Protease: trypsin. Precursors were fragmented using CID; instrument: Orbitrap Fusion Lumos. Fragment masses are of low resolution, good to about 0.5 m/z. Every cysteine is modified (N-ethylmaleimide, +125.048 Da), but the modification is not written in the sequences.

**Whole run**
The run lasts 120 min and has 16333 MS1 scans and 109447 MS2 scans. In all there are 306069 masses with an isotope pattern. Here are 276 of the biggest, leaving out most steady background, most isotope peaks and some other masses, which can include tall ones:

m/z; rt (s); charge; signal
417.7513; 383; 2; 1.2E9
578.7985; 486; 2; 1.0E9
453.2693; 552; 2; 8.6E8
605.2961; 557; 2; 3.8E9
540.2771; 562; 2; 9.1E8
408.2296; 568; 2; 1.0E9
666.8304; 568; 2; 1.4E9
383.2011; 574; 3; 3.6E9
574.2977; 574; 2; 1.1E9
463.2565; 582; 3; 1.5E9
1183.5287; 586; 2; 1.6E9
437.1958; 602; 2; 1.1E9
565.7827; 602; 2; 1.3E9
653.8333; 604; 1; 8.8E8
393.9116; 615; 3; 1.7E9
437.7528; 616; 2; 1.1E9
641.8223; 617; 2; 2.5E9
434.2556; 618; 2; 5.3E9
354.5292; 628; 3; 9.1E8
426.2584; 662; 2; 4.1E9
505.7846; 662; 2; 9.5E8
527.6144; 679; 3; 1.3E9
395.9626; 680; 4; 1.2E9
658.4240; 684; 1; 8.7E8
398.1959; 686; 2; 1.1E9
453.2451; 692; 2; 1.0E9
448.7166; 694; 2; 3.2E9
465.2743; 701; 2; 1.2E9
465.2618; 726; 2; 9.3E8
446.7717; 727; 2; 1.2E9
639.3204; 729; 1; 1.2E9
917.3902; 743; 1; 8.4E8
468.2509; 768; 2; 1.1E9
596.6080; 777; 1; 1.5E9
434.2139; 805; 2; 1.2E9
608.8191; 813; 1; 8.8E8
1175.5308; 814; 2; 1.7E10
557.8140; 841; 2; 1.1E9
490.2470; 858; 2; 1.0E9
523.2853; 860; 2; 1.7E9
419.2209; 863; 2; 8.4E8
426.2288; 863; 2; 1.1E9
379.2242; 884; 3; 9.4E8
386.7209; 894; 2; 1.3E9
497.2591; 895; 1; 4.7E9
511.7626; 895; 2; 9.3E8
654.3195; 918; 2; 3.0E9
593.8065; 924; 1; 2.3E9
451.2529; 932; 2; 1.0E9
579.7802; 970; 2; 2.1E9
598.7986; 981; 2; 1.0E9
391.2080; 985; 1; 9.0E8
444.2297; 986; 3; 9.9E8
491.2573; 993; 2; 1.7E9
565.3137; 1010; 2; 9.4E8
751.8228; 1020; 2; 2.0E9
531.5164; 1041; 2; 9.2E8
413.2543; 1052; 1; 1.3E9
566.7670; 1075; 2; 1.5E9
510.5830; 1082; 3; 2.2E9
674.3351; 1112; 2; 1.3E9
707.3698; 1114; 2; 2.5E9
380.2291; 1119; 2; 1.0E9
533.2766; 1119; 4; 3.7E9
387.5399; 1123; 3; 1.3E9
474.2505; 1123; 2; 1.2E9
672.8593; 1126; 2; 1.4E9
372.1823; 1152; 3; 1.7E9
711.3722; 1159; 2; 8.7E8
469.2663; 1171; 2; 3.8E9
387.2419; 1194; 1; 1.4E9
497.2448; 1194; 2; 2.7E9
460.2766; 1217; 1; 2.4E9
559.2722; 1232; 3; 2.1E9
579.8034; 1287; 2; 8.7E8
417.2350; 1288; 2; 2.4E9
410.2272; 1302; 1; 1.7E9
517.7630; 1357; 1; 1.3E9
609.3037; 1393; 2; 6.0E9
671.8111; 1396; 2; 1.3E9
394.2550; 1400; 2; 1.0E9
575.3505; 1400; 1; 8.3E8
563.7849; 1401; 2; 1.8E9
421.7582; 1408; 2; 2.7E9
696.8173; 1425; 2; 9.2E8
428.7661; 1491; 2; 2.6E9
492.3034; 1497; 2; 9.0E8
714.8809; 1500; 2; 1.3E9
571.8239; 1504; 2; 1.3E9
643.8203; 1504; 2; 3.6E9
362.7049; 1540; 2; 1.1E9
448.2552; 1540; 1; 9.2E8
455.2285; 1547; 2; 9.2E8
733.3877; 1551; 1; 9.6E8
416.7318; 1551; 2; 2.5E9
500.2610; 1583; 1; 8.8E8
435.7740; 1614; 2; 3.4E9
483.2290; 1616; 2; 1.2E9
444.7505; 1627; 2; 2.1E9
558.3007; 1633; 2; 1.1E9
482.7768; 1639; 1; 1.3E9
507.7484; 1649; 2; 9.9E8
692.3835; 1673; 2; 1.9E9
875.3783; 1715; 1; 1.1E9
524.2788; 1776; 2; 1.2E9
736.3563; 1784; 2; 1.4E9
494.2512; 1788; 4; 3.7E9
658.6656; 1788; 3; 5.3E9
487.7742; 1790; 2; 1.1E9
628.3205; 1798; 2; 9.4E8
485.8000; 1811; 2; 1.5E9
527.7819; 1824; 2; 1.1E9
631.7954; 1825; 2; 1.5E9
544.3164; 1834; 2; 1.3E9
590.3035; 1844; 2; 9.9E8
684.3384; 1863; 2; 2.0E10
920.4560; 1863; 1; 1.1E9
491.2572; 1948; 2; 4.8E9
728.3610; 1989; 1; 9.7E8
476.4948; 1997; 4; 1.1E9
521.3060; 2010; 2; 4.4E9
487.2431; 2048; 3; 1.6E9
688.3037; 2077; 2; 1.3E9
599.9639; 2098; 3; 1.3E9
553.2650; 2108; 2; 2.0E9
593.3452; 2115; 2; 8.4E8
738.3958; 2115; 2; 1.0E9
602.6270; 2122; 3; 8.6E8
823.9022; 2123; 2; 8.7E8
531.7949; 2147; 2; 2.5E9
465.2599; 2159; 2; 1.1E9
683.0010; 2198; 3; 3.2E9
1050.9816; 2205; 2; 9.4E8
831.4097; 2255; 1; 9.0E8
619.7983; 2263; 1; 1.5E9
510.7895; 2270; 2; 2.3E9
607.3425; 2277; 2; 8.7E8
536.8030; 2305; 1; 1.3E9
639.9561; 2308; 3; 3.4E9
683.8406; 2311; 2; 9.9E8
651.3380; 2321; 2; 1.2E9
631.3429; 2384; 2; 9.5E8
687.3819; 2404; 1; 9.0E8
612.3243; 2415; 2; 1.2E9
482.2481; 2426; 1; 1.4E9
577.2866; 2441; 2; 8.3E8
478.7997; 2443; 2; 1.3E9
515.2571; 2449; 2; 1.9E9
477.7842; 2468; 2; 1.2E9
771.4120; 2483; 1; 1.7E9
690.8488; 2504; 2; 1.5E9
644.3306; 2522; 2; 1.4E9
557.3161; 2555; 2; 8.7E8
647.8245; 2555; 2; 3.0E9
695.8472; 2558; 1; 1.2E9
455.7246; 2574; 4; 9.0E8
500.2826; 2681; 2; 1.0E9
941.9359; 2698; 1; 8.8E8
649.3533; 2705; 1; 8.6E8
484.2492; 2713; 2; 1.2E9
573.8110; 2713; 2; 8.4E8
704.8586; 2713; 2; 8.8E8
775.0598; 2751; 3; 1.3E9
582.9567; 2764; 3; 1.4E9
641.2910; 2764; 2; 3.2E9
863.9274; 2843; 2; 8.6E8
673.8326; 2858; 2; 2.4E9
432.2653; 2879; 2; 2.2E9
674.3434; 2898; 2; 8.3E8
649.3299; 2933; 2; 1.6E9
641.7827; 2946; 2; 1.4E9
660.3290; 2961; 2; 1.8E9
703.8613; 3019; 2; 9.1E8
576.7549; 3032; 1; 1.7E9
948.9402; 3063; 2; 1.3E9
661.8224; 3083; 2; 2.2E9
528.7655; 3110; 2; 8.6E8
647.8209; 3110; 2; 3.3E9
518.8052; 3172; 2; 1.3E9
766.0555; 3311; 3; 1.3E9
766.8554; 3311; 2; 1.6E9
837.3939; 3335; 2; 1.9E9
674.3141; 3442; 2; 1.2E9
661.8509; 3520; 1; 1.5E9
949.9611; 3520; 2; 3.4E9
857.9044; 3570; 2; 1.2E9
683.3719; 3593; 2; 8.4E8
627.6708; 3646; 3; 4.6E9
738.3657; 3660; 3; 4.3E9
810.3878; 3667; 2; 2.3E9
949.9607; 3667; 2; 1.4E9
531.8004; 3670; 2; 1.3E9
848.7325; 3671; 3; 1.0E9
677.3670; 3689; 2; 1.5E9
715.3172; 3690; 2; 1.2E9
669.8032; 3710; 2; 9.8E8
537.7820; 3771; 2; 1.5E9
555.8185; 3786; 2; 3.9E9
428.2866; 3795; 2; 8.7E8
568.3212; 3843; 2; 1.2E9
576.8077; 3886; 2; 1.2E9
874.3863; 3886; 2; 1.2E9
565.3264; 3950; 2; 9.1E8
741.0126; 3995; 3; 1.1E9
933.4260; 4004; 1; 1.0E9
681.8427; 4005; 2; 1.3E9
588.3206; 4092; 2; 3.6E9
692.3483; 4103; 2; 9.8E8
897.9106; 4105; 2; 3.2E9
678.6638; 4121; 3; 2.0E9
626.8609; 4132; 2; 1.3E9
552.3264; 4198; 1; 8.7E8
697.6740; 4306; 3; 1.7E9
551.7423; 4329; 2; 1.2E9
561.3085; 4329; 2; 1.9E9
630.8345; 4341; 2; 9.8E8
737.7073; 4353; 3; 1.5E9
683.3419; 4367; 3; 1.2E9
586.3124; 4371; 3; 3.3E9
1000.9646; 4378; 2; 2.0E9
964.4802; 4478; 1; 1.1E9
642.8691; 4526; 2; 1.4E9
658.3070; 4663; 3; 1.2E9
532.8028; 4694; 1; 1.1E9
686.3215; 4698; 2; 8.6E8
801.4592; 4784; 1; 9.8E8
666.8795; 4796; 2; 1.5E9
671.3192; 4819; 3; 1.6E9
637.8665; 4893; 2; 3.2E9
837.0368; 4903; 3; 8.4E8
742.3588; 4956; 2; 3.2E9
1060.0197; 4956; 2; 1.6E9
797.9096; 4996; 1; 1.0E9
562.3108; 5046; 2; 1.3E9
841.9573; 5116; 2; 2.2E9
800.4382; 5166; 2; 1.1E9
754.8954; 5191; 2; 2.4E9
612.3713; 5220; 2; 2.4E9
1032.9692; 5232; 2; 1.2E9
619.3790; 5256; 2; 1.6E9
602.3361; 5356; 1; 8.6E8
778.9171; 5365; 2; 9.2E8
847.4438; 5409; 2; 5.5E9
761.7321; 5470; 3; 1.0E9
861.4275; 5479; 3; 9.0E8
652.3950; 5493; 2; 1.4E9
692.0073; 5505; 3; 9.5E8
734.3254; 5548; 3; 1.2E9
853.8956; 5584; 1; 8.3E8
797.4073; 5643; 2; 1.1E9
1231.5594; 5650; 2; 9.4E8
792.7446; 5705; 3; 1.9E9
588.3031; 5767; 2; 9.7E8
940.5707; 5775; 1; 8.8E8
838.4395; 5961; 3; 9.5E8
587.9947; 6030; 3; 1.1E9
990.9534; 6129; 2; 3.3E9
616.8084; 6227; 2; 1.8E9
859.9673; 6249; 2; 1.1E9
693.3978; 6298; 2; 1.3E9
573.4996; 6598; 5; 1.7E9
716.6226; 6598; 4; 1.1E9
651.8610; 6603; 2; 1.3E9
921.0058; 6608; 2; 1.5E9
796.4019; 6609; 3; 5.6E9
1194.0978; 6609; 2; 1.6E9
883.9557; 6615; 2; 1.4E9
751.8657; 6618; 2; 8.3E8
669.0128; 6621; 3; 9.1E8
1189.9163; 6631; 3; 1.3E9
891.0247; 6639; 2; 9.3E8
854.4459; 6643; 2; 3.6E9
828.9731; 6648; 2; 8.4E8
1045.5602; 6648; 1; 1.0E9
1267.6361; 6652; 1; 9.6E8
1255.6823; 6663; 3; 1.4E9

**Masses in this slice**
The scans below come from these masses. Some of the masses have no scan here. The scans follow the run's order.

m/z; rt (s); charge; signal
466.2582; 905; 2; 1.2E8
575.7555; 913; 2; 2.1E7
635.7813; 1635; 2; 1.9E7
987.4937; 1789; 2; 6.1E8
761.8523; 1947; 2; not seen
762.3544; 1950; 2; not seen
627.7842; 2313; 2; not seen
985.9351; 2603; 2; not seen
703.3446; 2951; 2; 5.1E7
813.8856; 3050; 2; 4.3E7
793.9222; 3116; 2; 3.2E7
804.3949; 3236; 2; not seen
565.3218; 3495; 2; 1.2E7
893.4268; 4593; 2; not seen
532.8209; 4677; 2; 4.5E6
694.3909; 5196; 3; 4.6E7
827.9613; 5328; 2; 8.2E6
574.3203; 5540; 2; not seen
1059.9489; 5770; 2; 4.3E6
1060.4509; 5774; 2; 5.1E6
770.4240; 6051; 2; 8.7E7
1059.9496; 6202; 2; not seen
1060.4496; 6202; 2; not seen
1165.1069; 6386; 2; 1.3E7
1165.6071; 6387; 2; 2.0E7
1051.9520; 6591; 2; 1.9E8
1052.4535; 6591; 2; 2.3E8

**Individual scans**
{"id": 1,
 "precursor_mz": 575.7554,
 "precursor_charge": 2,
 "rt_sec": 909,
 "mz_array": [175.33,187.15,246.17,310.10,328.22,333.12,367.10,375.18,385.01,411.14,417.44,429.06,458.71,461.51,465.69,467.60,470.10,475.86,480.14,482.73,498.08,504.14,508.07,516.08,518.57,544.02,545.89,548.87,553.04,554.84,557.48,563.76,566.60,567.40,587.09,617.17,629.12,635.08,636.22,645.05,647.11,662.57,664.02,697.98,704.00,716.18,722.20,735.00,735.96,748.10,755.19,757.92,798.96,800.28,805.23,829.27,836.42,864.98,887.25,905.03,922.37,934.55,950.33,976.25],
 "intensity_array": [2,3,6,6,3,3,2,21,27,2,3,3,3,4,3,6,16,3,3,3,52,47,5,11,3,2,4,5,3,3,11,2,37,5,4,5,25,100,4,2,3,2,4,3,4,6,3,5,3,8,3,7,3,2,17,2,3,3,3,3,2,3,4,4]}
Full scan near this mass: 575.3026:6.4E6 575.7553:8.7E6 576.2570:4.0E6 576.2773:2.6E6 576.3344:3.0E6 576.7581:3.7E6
Candidate: ESEGLMEEAR, probability 99%
Labelled peaks: 246.17 -> y2 | 375.18 -> y3 | 385.01 -> b4-H2O | 498.08 -> b5-H2O | 504.14 -> y4 | 516.08 -> b5 | 566.60 -> prec-H2O^2+ | 617.17 -> y5-H2O | 629.12 -> b6-H2O | 635.08 -> y5 | 636.22 -> y5 13C | 647.11 -> b6 | 748.10 -> y6 | 805.23 -> y7 | 887.25 -> b8-H2O | 976.25 -> b9

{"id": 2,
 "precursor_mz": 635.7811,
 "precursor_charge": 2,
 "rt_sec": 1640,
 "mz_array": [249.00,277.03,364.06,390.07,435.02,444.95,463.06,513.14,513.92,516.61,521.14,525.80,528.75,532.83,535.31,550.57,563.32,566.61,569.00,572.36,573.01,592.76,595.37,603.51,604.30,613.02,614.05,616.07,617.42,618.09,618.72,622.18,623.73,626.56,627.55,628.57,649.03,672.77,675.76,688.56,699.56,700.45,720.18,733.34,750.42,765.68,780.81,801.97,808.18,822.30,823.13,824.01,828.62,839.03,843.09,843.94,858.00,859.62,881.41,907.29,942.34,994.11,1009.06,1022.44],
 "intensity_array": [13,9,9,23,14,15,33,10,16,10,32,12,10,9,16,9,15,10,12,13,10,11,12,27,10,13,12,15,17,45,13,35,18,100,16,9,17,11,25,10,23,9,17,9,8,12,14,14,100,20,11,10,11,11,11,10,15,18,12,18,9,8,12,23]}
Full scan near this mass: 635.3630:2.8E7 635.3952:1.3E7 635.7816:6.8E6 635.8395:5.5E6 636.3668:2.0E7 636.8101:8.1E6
Candidate: M[Oxidation]TDVWTMQSR, probability 99%
Labelled peaks: 249.00 -> b2 | 364.06 -> b3 | 390.07 -> y3 | 435.02 -> a4 | 463.06 -> b4 | 521.14 -> y4 | 622.18 -> y5 | 626.56 -> prec-H2O^2+ | 808.18 -> y6 | 907.29 -> y7 | 1022.44 -> y8

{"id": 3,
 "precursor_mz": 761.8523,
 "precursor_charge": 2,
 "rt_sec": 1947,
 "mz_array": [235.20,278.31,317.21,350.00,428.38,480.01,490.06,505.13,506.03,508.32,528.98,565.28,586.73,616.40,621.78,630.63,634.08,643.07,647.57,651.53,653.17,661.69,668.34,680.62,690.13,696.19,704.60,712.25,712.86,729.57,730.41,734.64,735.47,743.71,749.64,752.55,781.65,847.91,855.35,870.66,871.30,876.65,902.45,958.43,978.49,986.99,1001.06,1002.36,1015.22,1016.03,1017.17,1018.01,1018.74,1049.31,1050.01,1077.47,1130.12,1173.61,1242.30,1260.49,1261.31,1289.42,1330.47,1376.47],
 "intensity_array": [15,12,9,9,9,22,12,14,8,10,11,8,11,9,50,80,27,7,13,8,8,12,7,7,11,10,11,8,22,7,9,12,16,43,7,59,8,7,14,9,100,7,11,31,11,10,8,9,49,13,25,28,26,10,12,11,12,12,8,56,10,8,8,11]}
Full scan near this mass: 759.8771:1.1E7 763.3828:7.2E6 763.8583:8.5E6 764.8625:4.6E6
Candidate: YVSGTGSPMYYAAR, probability 99%
Labelled peaks: 235.20 -> a2 | 317.21 -> y3 | 350.00 -> b3 | 490.06 -> b5-H2O | 508.32 -> b5 or y9^2+ | 565.28 -> b6 | 621.78 -> y12-H2O^2+ | 630.63 -> y12^2+ | 634.08 -> b7-H2O | 643.07 -> y5 | 680.62 -> y13^2+ | 752.55 -> prec-H2O^2+ | 871.30 -> y7 | 958.43 -> y8 | 1015.22 -> y9 | 1016.03 -> y9 13C | 1173.61 -> y11 | 1260.49 -> y12 | 1261.31 -> y12 13C | 1330.47 -> b13-H2O

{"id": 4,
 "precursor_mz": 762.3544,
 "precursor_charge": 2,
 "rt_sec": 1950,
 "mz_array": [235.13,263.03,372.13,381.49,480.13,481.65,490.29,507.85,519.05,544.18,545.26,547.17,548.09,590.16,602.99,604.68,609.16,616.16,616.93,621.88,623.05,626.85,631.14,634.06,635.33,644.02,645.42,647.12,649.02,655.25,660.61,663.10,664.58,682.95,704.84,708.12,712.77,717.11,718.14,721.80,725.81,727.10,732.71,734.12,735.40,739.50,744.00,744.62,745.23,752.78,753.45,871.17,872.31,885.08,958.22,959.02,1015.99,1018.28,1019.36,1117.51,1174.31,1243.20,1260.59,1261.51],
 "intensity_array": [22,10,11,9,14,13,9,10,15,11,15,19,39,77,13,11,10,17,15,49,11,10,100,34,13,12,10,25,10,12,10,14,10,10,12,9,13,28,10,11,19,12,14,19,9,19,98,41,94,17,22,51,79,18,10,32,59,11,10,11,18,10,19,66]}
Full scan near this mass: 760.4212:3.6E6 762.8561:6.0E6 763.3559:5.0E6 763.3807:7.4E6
Candidate: YVSGTGSPMYYAAR selected as M+1, probability 65% or something else, probability 35%
Labelled peaks: 235.13 -> a2 | 263.03 -> b2 | 480.13 -> y4 or a5 | 490.29 -> b5-H2O | 547.17 -> b6-H2O | 631.14 -> y12^2+ | 752.78 -> prec-H2O^2+ | 871.17 -> y7 | 1260.59 -> y12

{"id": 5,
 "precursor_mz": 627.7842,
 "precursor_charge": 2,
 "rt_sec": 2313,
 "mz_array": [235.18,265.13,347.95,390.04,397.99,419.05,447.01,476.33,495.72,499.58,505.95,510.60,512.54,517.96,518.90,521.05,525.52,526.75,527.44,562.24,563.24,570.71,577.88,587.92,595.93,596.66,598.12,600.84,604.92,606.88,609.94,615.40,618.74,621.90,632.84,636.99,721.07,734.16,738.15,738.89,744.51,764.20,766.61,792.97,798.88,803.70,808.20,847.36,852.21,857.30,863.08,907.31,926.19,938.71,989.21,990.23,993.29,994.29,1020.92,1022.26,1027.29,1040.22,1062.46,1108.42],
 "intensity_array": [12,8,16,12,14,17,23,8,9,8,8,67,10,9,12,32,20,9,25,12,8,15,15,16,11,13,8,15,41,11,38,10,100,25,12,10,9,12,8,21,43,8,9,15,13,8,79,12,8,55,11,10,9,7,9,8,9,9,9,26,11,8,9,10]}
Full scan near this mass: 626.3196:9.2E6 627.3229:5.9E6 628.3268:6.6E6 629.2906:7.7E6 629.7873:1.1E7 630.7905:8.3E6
Against scan 2, this peptide measures about 15.99 Da lighter. Recurring here: scan 2's y3, y4, y6, y7 and y8. Moved by the same mass: scan 2's b3 to 347.95, b4 to 447.01.
Candidate: MTDVWTMQSR, probability 99%
Labelled peaks: 347.95 -> b3 | 390.04 -> y3 | 419.05 -> a4 | 447.01 -> b4 | 521.05 -> y4 | 562.24 -> y9^2+ | 618.74 -> prec-H2O^2+ | 734.16 -> b6 | 808.20 -> y6 | 907.31 -> y7 | 993.29 -> b8 | 1022.26 -> y8

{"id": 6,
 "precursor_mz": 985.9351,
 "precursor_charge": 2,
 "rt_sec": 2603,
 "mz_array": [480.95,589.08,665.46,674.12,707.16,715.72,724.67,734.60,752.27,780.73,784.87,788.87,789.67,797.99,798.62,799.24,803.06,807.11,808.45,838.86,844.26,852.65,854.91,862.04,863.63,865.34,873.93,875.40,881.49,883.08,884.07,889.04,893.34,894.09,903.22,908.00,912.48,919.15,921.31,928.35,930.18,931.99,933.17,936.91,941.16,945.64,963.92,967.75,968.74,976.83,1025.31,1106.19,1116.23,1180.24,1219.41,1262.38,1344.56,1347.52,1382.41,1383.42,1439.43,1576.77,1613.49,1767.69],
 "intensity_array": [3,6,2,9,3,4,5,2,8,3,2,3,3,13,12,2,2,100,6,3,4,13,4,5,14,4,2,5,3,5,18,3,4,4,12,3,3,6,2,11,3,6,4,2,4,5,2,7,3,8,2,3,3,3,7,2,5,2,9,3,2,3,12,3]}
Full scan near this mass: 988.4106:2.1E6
Candidate: DEIPGDNNHNLYGHQTF, probability 99%
Labelled peaks: 589.08 -> y5 | 752.27 -> y6 | 798.62 -> y14-H2O^2+ or y14-NH3^2+ | 807.11 -> y14^2+ | 852.65 -> b15^2+ | 863.63 -> y15^2+ | 865.34 -> y7 | 903.22 -> b16^2+ | 928.35 -> y16^2+ | 976.83 -> prec-H2O^2+ | 1106.19 -> b10 | 1219.41 -> b11 | 1344.56 -> y11 | 1382.41 -> b12 | 1383.42 -> b12 13C | 1439.43 -> b13 | 1613.49 -> y14

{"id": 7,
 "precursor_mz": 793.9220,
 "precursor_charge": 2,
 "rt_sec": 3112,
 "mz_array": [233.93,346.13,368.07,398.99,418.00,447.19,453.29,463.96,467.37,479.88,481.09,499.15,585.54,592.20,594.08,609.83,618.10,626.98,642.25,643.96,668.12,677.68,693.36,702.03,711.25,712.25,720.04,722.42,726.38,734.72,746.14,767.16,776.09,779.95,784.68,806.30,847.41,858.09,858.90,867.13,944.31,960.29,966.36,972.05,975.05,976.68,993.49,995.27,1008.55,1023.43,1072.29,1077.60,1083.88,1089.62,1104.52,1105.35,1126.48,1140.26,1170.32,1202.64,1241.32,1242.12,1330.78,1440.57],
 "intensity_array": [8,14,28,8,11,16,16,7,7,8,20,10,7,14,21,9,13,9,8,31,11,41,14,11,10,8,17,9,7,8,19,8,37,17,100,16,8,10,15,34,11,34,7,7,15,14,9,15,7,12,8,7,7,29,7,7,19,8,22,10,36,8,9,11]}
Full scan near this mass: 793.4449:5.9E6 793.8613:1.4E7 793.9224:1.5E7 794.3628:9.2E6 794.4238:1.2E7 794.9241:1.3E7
Candidate: QQQIETLQAELASK, probability 99%
Labelled peaks: 233.93 -> y2 | 368.07 -> b3-NH3 | 418.00 -> y4 | 479.88 -> b4-H2O | 481.09 -> b4-NH3 | 618.10 -> y6 | 626.98 -> b5 | 711.25 -> b6-NH3 | 746.14 -> y7 | 784.68 -> prec-H2O^2+ | 960.29 -> y9 | 1023.43 -> b9-NH3 | 1072.29 -> y10-NH3 | 1089.62 -> y10 | 1202.64 -> y11 | 1330.78 -> y12 | 1440.57 -> b13

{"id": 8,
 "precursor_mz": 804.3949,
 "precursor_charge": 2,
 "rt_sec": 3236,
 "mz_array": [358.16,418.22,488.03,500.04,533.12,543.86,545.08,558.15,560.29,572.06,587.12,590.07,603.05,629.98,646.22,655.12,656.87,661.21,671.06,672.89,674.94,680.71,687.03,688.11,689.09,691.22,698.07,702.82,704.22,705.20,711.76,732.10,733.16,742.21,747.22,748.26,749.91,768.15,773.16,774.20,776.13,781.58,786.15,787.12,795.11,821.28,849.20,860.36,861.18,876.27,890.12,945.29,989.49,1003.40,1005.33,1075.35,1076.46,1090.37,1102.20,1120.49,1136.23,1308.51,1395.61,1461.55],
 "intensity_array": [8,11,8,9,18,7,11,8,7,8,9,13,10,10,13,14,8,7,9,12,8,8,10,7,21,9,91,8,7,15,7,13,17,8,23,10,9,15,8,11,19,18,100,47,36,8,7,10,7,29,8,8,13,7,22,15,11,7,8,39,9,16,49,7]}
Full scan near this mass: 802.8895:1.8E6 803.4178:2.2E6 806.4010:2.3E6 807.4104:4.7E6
Candidate: IVSGMDEETLDTVAK, probability 99%
Labelled peaks: 418.22 -> y4 | 488.03 -> b5 | 533.12 -> y5 | 603.05 -> b6 | 646.22 -> y6 | 698.07 -> y13^2+ | 704.22 -> a7 | 732.10 -> b7 | 747.22 -> y7 | 748.26 -> y7 13C | 795.11 -> prec-H2O^2+ | 876.27 -> y8 | 1005.33 -> y9 | 1075.35 -> b10 | 1076.46 -> b10 13C | 1120.49 -> y10 | 1308.51 -> y12 | 1395.61 -> y13 | 1461.55 -> b14

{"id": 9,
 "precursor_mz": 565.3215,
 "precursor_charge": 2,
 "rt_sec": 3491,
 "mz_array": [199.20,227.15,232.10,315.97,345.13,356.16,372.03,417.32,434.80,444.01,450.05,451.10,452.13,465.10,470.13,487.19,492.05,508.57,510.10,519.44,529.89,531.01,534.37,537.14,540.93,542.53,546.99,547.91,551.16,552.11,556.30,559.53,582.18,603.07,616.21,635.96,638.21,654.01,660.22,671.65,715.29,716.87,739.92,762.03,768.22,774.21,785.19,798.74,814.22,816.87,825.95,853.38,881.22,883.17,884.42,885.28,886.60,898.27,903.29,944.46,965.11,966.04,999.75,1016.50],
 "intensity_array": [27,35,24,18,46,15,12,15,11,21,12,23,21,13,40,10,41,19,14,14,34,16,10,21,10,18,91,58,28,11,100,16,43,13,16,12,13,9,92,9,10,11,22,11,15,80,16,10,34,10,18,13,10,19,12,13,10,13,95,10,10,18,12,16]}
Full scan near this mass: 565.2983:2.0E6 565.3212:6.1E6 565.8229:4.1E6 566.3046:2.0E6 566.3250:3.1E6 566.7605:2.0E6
Candidate: LLENPAFLGR, probability 99%
Labelled peaks: 199.20 -> a2 | 227.15 -> b2 | 232.10 -> y2 | 345.13 -> y3 | 356.16 -> b3 | 470.13 -> b4 | 492.05 -> y4 | 556.30 -> prec-H2O^2+ | 638.21 -> b6 | 660.22 -> y6 | 768.22 -> b7-NH3 | 774.21 -> y7 | 785.19 -> b7 | 885.28 -> y8-H2O | 898.27 -> b8 | 903.29 -> y8 | 1016.50 -> y9

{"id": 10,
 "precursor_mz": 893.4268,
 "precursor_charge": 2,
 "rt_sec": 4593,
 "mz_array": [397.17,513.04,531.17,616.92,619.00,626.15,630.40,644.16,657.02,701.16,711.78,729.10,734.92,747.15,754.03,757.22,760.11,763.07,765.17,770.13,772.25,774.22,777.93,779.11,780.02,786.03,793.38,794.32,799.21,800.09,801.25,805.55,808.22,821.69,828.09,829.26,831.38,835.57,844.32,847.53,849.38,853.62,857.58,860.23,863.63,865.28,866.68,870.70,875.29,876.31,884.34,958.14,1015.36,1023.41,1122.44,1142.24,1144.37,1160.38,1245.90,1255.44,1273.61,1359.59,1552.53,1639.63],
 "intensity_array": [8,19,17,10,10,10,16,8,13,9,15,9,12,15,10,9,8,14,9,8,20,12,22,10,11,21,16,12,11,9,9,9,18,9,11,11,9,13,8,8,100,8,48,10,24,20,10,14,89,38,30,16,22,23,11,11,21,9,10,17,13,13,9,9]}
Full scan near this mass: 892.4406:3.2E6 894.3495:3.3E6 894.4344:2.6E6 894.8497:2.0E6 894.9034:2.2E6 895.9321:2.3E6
Candidate: AVGAQNTEGWDFLYSK, probability 99%
Labelled peaks: 397.17 -> y3 | 513.04 -> a6 | 657.02 -> y5 | 772.25 -> y6 | 780.02 -> y13^2+ | 808.22 -> y14^2+ | 828.09 -> b9 | 857.58 -> y15^2+ | 884.34 -> prec-H2O^2+ | 958.14 -> y7 | 1015.36 -> y8 | 1144.37 -> y9 | 1359.59 -> y11 | 1552.53 -> b14 | 1639.63 -> b15

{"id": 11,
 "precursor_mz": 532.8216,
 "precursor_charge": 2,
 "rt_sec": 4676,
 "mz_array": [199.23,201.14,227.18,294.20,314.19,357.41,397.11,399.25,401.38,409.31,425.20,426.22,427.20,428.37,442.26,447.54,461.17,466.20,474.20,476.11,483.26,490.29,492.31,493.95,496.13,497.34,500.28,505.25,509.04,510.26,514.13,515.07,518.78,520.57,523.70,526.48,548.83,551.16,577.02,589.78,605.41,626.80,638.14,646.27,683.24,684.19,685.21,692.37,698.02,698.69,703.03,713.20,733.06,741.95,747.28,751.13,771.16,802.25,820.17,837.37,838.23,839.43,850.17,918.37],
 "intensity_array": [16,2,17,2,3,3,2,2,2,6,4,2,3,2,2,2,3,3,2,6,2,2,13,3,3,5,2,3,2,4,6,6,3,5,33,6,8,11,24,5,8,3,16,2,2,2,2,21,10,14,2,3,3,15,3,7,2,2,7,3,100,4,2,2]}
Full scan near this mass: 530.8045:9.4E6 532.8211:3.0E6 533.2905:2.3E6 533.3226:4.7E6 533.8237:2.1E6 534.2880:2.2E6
Candidate: LISLSGSIFK, probability 99%
Labelled peaks: 199.23 -> a2 | 227.18 -> b2 | 294.20 -> y2 | 427.20 -> b4 | 496.13 -> b5-H2O | 514.13 -> b5 | 523.70 -> prec-H2O^2+ | 551.16 -> y5 | 638.14 -> y6 | 771.16 -> b8 | 838.23 -> y8 | 918.37 -> b9

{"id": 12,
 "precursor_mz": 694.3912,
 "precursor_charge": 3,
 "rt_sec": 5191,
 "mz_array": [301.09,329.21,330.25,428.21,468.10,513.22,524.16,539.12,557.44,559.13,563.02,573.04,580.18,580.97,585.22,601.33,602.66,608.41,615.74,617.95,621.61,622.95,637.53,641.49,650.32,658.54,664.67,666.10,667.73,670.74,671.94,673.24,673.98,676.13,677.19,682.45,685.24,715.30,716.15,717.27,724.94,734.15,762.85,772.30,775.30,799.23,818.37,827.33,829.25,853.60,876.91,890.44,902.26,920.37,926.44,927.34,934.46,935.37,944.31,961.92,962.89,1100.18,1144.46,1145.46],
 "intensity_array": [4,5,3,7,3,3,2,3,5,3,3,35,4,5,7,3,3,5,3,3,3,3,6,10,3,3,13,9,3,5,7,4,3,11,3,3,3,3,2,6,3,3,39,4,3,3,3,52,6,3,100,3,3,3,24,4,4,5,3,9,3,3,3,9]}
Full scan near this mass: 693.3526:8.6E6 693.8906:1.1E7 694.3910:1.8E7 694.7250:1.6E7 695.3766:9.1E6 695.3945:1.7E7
Candidate: ASAVVEGENLDILIGSRPLK, probability 90%
Labelled peaks: 329.21 -> b4 | 428.21 -> b5 | 513.22 -> y4 | 557.44 -> b6 | 762.85 -> y14^2+ | 827.33 -> y15^2+ | 876.91 -> y16^2+ | 926.44 -> y17^2+ | 961.92 -> y18^2+

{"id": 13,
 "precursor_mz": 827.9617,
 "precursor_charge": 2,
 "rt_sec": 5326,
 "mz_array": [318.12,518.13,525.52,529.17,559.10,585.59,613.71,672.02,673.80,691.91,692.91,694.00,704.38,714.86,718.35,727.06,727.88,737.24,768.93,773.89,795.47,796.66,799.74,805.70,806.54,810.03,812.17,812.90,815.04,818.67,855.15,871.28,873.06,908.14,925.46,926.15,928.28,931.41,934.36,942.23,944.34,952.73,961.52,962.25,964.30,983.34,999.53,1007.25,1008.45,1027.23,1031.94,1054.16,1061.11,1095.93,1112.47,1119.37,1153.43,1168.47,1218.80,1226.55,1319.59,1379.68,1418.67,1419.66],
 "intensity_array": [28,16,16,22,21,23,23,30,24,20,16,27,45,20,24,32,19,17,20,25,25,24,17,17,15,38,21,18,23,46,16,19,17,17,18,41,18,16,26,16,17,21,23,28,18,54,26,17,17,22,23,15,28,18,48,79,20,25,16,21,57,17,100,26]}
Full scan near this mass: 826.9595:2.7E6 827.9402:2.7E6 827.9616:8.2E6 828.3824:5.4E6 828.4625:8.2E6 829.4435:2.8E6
Candidate: HVVTVNAFDIGLLEK, probability 99%
Labelled peaks: 318.12 -> b3-H2O | 518.13 -> b5-H2O | 559.10 -> y5 | 818.67 -> prec-H2O^2+ | 934.36 -> y8 | 983.34 -> b9 | 1119.37 -> y10 | 1153.43 -> b11 | 1319.59 -> y12 | 1379.68 -> b13 | 1418.67 -> y13 | 1419.66 -> y13 13C

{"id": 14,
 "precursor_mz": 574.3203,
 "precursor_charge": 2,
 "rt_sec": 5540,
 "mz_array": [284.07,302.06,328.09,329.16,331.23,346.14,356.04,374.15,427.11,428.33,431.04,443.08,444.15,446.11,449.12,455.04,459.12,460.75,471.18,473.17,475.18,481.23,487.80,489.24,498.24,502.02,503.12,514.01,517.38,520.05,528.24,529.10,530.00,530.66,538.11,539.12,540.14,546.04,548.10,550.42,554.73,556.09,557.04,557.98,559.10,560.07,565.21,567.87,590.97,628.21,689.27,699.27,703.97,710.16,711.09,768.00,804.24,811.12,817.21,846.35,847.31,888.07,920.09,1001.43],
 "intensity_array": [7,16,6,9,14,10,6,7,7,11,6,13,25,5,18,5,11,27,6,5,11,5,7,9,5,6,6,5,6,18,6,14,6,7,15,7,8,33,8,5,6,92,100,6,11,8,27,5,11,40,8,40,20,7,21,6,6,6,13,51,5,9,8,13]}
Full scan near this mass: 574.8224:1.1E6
Candidate: DGEFAAIIALK, probability 99%
Labelled peaks: 284.07 -> b3-H2O | 302.06 -> b3 | 331.23 -> y3 | 427.11 -> y4-NH3 | 431.04 -> b4-H2O | 444.15 -> y4 | 449.12 -> b4 | 502.02 -> b5-H2O | 520.05 -> b5 | 540.14 -> y5-NH3 | 557.04 -> y5 | 557.98 -> y5 13C | 565.21 -> prec-H2O^2+ | 590.97 -> b6 | 628.21 -> y6 | 699.27 -> y7 | 703.97 -> b7 | 817.21 -> b8 | 846.35 -> y8 | 847.31 -> y8 13C | 888.07 -> b9 | 1001.43 -> b10

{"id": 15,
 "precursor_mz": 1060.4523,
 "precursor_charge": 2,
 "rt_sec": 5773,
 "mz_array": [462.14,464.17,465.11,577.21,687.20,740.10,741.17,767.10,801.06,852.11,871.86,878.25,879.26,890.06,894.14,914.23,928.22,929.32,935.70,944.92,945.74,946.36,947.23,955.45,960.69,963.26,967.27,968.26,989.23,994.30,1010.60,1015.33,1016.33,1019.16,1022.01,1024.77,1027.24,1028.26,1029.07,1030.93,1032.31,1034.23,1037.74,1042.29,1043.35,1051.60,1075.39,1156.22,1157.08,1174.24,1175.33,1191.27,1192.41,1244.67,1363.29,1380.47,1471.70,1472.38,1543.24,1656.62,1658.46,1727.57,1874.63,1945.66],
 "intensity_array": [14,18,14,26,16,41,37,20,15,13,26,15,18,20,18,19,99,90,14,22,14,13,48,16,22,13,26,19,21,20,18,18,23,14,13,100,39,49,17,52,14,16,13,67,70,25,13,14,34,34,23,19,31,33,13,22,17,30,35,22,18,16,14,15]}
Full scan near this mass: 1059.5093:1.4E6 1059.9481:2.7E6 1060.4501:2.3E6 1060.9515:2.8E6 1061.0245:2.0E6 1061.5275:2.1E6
Candidate: AN[Deamidated]FEGECSEVGMYLAM[Oxidation]AR, probability 85% or ANFEGECSEVGMYLAM[Oxidation]AR selected as M+1, probability 5%
Deamidation and a 13C precursor both add about 1 Da.
Labelled peaks for the leading candidate: 464.17 -> y4 | 577.21 -> y5 | 740.10 -> y6 | 801.06 -> y13^2+ | 928.22 -> y8 | 946.36 -> b8-H2O | 947.23 -> b8-NH3 | 967.27 -> y16^2+ | 1024.77 -> y17^2+ | 1027.24 -> y9 | 1051.60 -> prec-H2O^2+ | 1156.22 -> y10 | 1174.24 -> b10-H2O | 1175.33 -> b10-H2O 13C | 1192.41 -> b10 | 1363.29 -> b12-NH3 | 1380.47 -> b12 | 1471.70 -> y12 | 1543.24 -> b13 | 1656.62 -> b14 | 1727.57 -> b15 | 1874.63 -> b16 | 1945.66 -> b17

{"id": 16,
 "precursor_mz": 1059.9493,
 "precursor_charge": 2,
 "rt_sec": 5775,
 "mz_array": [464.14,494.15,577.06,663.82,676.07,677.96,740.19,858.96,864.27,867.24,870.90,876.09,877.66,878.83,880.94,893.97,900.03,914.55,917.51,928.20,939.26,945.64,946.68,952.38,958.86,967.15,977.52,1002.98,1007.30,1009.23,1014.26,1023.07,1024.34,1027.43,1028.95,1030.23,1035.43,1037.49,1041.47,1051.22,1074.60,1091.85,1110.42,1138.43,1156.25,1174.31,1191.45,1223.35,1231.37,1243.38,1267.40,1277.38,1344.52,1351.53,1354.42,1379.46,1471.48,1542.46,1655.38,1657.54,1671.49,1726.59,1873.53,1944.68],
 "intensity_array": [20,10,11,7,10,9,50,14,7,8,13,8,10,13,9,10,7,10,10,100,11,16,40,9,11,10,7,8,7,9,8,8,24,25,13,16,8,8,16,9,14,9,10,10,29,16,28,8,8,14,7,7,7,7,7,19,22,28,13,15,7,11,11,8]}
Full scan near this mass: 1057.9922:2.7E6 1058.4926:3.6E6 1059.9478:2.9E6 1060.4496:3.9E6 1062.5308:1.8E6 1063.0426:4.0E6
Against scan 15, this peptide measures about 1.01 Da lighter. Shared peaks include that scan's y4, y5, y6, y8, y9, y10, y12 and y17^2+.
Candidate: ANFEGECSEVGMYLAM[Oxidation]AR, probability 99%
Labelled peaks: 464.14 -> y4 | 577.06 -> y5 | 740.19 -> y6 | 858.96 -> b7-NH3 | 876.09 -> b7 | 893.97 -> y15^2+ | 928.20 -> y8 | 1024.34 -> y17^2+ | 1027.43 -> y9 | 1138.43 -> y10-H2O | 1156.25 -> y10 | 1174.31 -> b10-NH3 | 1191.45 -> b10 | 1231.37 -> b11-NH3 | 1243.38 -> y11 | 1351.53 -> a12 | 1379.46 -> b12 | 1471.48 -> y12 | 1542.46 -> b13 | 1655.38 -> b14 | 1657.54 -> y14 | 1726.59 -> b15 | 1873.53 -> b16 | 1944.68 -> b17

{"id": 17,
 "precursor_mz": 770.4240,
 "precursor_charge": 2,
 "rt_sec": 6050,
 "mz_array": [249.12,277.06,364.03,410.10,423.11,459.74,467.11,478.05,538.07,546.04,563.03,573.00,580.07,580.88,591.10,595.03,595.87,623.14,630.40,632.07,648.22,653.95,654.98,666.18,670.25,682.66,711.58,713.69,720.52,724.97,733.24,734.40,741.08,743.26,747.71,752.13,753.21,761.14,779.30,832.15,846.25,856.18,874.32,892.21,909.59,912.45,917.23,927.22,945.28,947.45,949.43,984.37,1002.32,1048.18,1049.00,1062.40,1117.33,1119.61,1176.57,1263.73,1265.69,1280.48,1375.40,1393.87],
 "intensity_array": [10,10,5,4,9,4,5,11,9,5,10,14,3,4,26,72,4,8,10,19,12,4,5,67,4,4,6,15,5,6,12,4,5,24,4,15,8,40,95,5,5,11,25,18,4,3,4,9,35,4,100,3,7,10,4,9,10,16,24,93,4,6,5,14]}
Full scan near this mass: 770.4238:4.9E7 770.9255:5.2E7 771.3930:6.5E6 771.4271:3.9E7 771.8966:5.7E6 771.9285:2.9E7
Candidate: IYSGGLGILAGDYLK, probability 99%
Labelled peaks: 249.12 -> a2 | 277.06 -> b2 | 364.03 -> b3 | 423.11 -> y3 | 478.05 -> b5 | 538.07 -> y4 | 563.03 -> a6 | 573.00 -> b6-H2O | 591.10 -> b6 | 595.03 -> y5 | 595.87 -> y5 13C | 632.07 -> y13^2+ | 648.22 -> b7 | 666.18 -> y6 | 713.69 -> y14^2+ | 733.24 -> a8 | 743.26 -> b8-H2O | 779.30 -> y7 | 846.25 -> a9 | 856.18 -> b9-H2O | 874.32 -> b9 | 892.21 -> y8 | 927.22 -> b10-H2O | 945.28 -> b10 | 949.43 -> y9 | 984.37 -> b11-H2O | 1002.32 -> b11 | 1062.40 -> y10 | 1117.33 -> b12 | 1119.61 -> y11 | 1176.57 -> y12 | 1263.73 -> y13 | 1280.48 -> b13

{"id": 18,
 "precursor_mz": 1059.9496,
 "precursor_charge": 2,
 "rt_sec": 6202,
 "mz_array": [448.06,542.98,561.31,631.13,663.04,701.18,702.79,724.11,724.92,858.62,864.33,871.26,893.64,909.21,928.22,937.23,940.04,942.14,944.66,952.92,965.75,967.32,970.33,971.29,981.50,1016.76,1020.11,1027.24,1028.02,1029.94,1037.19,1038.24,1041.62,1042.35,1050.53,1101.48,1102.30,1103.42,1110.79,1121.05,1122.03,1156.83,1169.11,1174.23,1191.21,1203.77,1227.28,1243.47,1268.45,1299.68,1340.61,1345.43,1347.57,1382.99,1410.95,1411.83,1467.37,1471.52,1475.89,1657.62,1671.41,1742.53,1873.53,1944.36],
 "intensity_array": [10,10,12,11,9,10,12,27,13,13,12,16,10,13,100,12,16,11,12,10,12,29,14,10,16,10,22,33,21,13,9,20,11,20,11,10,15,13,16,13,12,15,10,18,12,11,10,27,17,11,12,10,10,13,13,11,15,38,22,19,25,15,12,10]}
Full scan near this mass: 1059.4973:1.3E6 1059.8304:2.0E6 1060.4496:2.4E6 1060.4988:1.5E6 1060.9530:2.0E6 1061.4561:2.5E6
Same precursor as scan 16, but 7 min later. A modification may sit on another residue here, which would move the fragments between the two sites. Recurring here: that scan's b10, b16, y8, y9, y11, y12, y14 and y15^2+.
Candidate: ANFEGECSEVGM[Oxidation]YLAMAR, probability 99%
Labelled peaks: 448.06 -> y4 | 561.31 -> y5 | 631.13 -> b6-NH3 | 724.11 -> y6 | 724.92 -> y6 13C | 871.26 -> y7 | 893.64 -> y15^2+ | 928.22 -> y8 | 967.32 -> y16^2+ | 1027.24 -> y9 | 1174.23 -> b10-NH3 | 1191.21 -> b10 | 1243.47 -> y11 | 1471.52 -> y12 | 1657.62 -> y14 | 1671.41 -> b14 | 1742.53 -> b15 | 1873.53 -> b16

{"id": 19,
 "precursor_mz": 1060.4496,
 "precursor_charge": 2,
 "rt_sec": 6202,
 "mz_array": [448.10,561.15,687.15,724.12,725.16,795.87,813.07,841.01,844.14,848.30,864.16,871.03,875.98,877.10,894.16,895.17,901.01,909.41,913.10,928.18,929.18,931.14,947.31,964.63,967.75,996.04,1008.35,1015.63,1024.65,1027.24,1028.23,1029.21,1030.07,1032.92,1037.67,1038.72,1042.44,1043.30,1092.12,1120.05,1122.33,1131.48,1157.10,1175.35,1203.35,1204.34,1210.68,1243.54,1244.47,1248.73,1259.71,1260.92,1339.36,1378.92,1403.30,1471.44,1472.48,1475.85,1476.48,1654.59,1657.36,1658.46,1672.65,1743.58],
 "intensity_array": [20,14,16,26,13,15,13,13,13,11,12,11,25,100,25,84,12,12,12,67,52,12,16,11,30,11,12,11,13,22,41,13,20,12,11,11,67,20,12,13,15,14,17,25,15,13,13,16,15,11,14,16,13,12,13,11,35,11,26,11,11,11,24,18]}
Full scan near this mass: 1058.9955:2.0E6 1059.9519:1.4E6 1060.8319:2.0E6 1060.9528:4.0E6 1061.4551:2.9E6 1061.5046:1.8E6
Candidate: ANFEGECSEVGM[Oxidation]YLAMAR selected as M+1, probability 90% or AN[Deamidated]FEGECSEVGM[Oxidation]YLAMAR, probability 5%
Deamidation and a 13C precursor both add about 1 Da.
Labelled peaks for the leading candidate: 448.10 -> y4 | 561.15 -> y5 | 724.12 -> y6 | 725.16 -> y6 13C | 871.03 -> y7 | 875.98 -> b7 | 928.18 -> y8 | 1027.24 -> y9 | 1092.12 -> b9 | 1243.54 -> y11 | 1244.47 -> y11 13C | 1471.44 -> y12 | 1657.36 -> y14 | 1658.46 -> y14 13C

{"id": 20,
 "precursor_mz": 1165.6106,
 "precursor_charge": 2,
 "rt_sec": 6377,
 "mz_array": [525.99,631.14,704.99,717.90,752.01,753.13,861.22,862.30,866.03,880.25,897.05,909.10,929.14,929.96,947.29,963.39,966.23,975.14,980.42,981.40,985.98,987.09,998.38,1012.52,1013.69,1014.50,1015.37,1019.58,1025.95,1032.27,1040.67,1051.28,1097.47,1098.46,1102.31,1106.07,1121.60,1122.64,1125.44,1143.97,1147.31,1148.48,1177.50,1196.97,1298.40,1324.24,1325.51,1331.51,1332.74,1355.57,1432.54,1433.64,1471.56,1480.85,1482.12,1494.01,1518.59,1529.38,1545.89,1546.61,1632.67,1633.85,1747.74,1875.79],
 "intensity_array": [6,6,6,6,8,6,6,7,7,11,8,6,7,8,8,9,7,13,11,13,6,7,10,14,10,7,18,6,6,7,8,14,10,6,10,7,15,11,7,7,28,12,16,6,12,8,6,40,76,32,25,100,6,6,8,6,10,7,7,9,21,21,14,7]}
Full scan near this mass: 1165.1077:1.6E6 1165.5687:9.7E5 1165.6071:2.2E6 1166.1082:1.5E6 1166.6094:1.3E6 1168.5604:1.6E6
Candidate: EVLLQNSITPIQQFSYTYGK selected as M+1, probability 85% or something else, probability 15%
Labelled peaks: 631.14 -> y5 | 880.25 -> b8-NH3 | 980.42 -> b9-H2O | 981.40 -> b9-NH3 | 998.38 -> b9 | 1331.51 -> y11 | 1432.54 -> y12 | 1632.67 -> y14 | 1633.85 -> y14 13C

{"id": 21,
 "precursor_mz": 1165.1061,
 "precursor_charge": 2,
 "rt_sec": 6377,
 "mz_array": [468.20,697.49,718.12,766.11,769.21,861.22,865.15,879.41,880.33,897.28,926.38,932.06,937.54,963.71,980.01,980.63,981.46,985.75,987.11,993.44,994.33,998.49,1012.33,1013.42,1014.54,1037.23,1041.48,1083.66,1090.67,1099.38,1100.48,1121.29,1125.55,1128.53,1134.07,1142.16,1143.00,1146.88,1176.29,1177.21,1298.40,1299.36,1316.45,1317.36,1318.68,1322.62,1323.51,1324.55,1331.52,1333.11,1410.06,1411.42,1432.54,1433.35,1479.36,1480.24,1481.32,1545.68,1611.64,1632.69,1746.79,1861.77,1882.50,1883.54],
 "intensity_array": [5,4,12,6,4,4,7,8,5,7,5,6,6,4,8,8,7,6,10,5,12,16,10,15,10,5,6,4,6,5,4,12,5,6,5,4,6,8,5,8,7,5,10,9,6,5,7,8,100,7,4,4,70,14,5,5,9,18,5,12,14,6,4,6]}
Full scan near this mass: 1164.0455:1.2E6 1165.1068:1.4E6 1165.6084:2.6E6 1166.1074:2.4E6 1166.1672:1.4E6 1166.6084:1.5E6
Candidate: EVLLQNSITPIQQFSYTYGK, probability 99%
Labelled peaks: 468.20 -> y4 | 718.12 -> y6 | 879.41 -> b8-H2O | 897.28 -> b8 | 993.44 -> y8 | 994.33 -> y17^2+ | 998.49 -> b9 | 1121.29 -> y9 | 1318.68 -> b12-H2O | 1331.52 -> y11 | 1432.54 -> y12 | 1433.35 -> y12 13C | 1545.68 -> y13 | 1611.64 -> b14 | 1632.69 -> y14 | 1746.79 -> y15 | 1861.77 -> b16

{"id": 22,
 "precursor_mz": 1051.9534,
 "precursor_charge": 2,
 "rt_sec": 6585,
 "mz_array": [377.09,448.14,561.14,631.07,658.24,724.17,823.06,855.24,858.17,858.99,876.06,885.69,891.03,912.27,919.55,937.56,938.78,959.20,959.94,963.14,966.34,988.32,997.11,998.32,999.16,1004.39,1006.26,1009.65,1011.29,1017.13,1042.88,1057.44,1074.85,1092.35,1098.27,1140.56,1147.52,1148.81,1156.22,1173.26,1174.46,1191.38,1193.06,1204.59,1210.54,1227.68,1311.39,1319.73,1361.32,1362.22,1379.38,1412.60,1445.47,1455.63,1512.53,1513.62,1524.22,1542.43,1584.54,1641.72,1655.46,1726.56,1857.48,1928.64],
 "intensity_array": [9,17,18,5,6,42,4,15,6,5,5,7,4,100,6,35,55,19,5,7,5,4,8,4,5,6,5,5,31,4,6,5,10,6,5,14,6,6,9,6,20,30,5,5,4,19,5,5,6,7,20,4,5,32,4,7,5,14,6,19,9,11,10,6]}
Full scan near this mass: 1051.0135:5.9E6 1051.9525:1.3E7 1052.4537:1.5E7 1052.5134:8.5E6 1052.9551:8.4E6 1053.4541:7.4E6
Compared with scan 16, the neutral mass is about 15.99 Da lighter. The peaks in common include scan 16's b7, b10, b12, b13, b14 and b15. Moved by the same mass: scan 16's b16 to 1857.48, b17 to 1928.64, y4 to 448.14, y5 to 561.14, y6 to 724.17.
Candidate: ANFEGECSEVGMYLAMAR, probability 99%
Labelled peaks: 377.09 -> y3 | 448.14 -> y4 | 561.14 -> y5 | 631.07 -> b6-NH3 | 724.17 -> y6 | 855.24 -> y7 | 858.17 -> b7-H2O | 876.06 -> b7 | 885.69 -> y15^2+ | 912.27 -> y8 | 959.20 -> y16^2+ | 963.14 -> b8 | 1011.29 -> y9 | 1042.88 -> prec-H2O^2+ | 1092.35 -> b9 | 1140.56 -> y10 | 1173.26 -> b10-H2O | 1174.46 -> b10-NH3 | 1191.38 -> b10 | 1210.54 -> y11-NH3 | 1227.68 -> y11 | 1361.32 -> b12-H2O | 1362.22 -> b12-NH3 | 1379.38 -> b12 | 1455.63 -> y12 | 1542.43 -> b13 | 1584.54 -> y13 | 1641.72 -> y14 | 1655.46 -> b14 | 1726.56 -> b15 | 1857.48 -> b16 | 1928.64 -> b17

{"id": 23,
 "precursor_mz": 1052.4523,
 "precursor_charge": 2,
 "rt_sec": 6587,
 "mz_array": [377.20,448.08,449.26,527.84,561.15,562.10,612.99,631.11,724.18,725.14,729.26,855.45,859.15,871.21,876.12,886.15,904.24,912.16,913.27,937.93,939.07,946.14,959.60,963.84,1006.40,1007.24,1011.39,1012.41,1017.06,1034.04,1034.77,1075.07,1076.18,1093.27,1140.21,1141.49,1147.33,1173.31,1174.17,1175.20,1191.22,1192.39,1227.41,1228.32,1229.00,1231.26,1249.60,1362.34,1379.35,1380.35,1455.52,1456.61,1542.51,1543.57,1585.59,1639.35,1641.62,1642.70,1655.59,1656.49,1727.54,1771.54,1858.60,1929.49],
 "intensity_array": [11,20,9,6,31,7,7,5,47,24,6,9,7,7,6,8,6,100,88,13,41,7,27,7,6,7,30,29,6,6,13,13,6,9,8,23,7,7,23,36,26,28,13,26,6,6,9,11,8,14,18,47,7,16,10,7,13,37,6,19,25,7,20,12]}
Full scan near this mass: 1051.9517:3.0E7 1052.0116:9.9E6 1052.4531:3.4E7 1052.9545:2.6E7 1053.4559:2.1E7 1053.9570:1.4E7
Against scan 22, the neutral mass is about 1.00 Da heavier. Recurring here: that scan's y7, y8, y9, y11, y12, y14, y15^2+ and y16^2+.
Candidate: AN[Deamidated]FEGECSEVGMYLAMAR, probability 85% or ANFEGECSEVGMYLAMAR selected as M+1, probability 5%
Deamidation and a 13C precursor both add about 1 Da.
Labelled peaks for the leading candidate: 377.20 -> y3 | 448.08 -> y4 | 561.15 -> y5 | 562.10 -> y5 13C | 631.11 -> b6-H2O | 724.18 -> y6 | 725.14 -> y6 13C | 855.45 -> y7 | 859.15 -> b7-H2O | 886.15 -> y15^2+ | 912.16 -> y8 | 946.14 -> b8-H2O | 959.60 -> y16^2+ | 1011.39 -> y9 | 1017.06 -> y17^2+ | 1093.27 -> b9 | 1175.20 -> b10-NH3 | 1192.39 -> b10 | 1227.41 -> y11 | 1231.26 -> b11-H2O | 1362.34 -> b12-H2O | 1380.35 -> b12 | 1455.52 -> y12 | 1543.57 -> b13 | 1639.35 -> b14-NH3 | 1641.62 -> y14 | 1656.49 -> b14 | 1727.54 -> b15 | 1858.60 -> b16 | 1929.49 -> b17

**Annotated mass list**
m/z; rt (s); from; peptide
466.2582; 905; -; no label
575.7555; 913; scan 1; ESEGLMEEAR
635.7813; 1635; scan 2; M[Oxidation]TDVWTMQSR
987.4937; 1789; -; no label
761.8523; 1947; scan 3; YVSGTGSPMYYAAR
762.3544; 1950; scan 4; YVSGTGSPMYYAAR selected as M+1 (uncertain)
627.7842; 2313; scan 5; MTDVWTMQSR
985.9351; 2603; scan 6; DEIPGDNNHNLYGHQTF
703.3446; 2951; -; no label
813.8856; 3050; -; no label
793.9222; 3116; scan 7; QQQIETLQAELASK
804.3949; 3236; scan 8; IVSGMDEETLDTVAK
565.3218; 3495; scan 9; LLENPAFLGR
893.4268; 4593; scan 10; AVGAQNTEGWDFLYSK
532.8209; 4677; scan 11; LISLSGSIFK
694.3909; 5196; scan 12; ASAVVEGENLDILIGSRPLK
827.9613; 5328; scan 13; HVVTVNAFDIGLLEK
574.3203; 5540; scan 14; DGEFAAIIALK
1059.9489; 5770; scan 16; ANFEGECSEVGMYLAM[Oxidation]AR
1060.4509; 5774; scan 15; AN[Deamidated]FEGECSEVGMYLAM[Oxidation]AR
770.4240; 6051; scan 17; IYSGGLGILAGDYLK
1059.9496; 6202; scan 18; ANFEGECSEVGM[Oxidation]YLAMAR
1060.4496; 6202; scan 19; ANFEGECSEVGM[Oxidation]YLAMAR selected as M+1
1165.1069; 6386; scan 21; EVLLQNSITPIQQFSYTYGK
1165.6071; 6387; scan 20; EVLLQNSITPIQQFSYTYGK selected as M+1
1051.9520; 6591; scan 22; ANFEGECSEVGMYLAMAR
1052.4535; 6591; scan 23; AN[Deamidated]FEGECSEVGMYLAMAR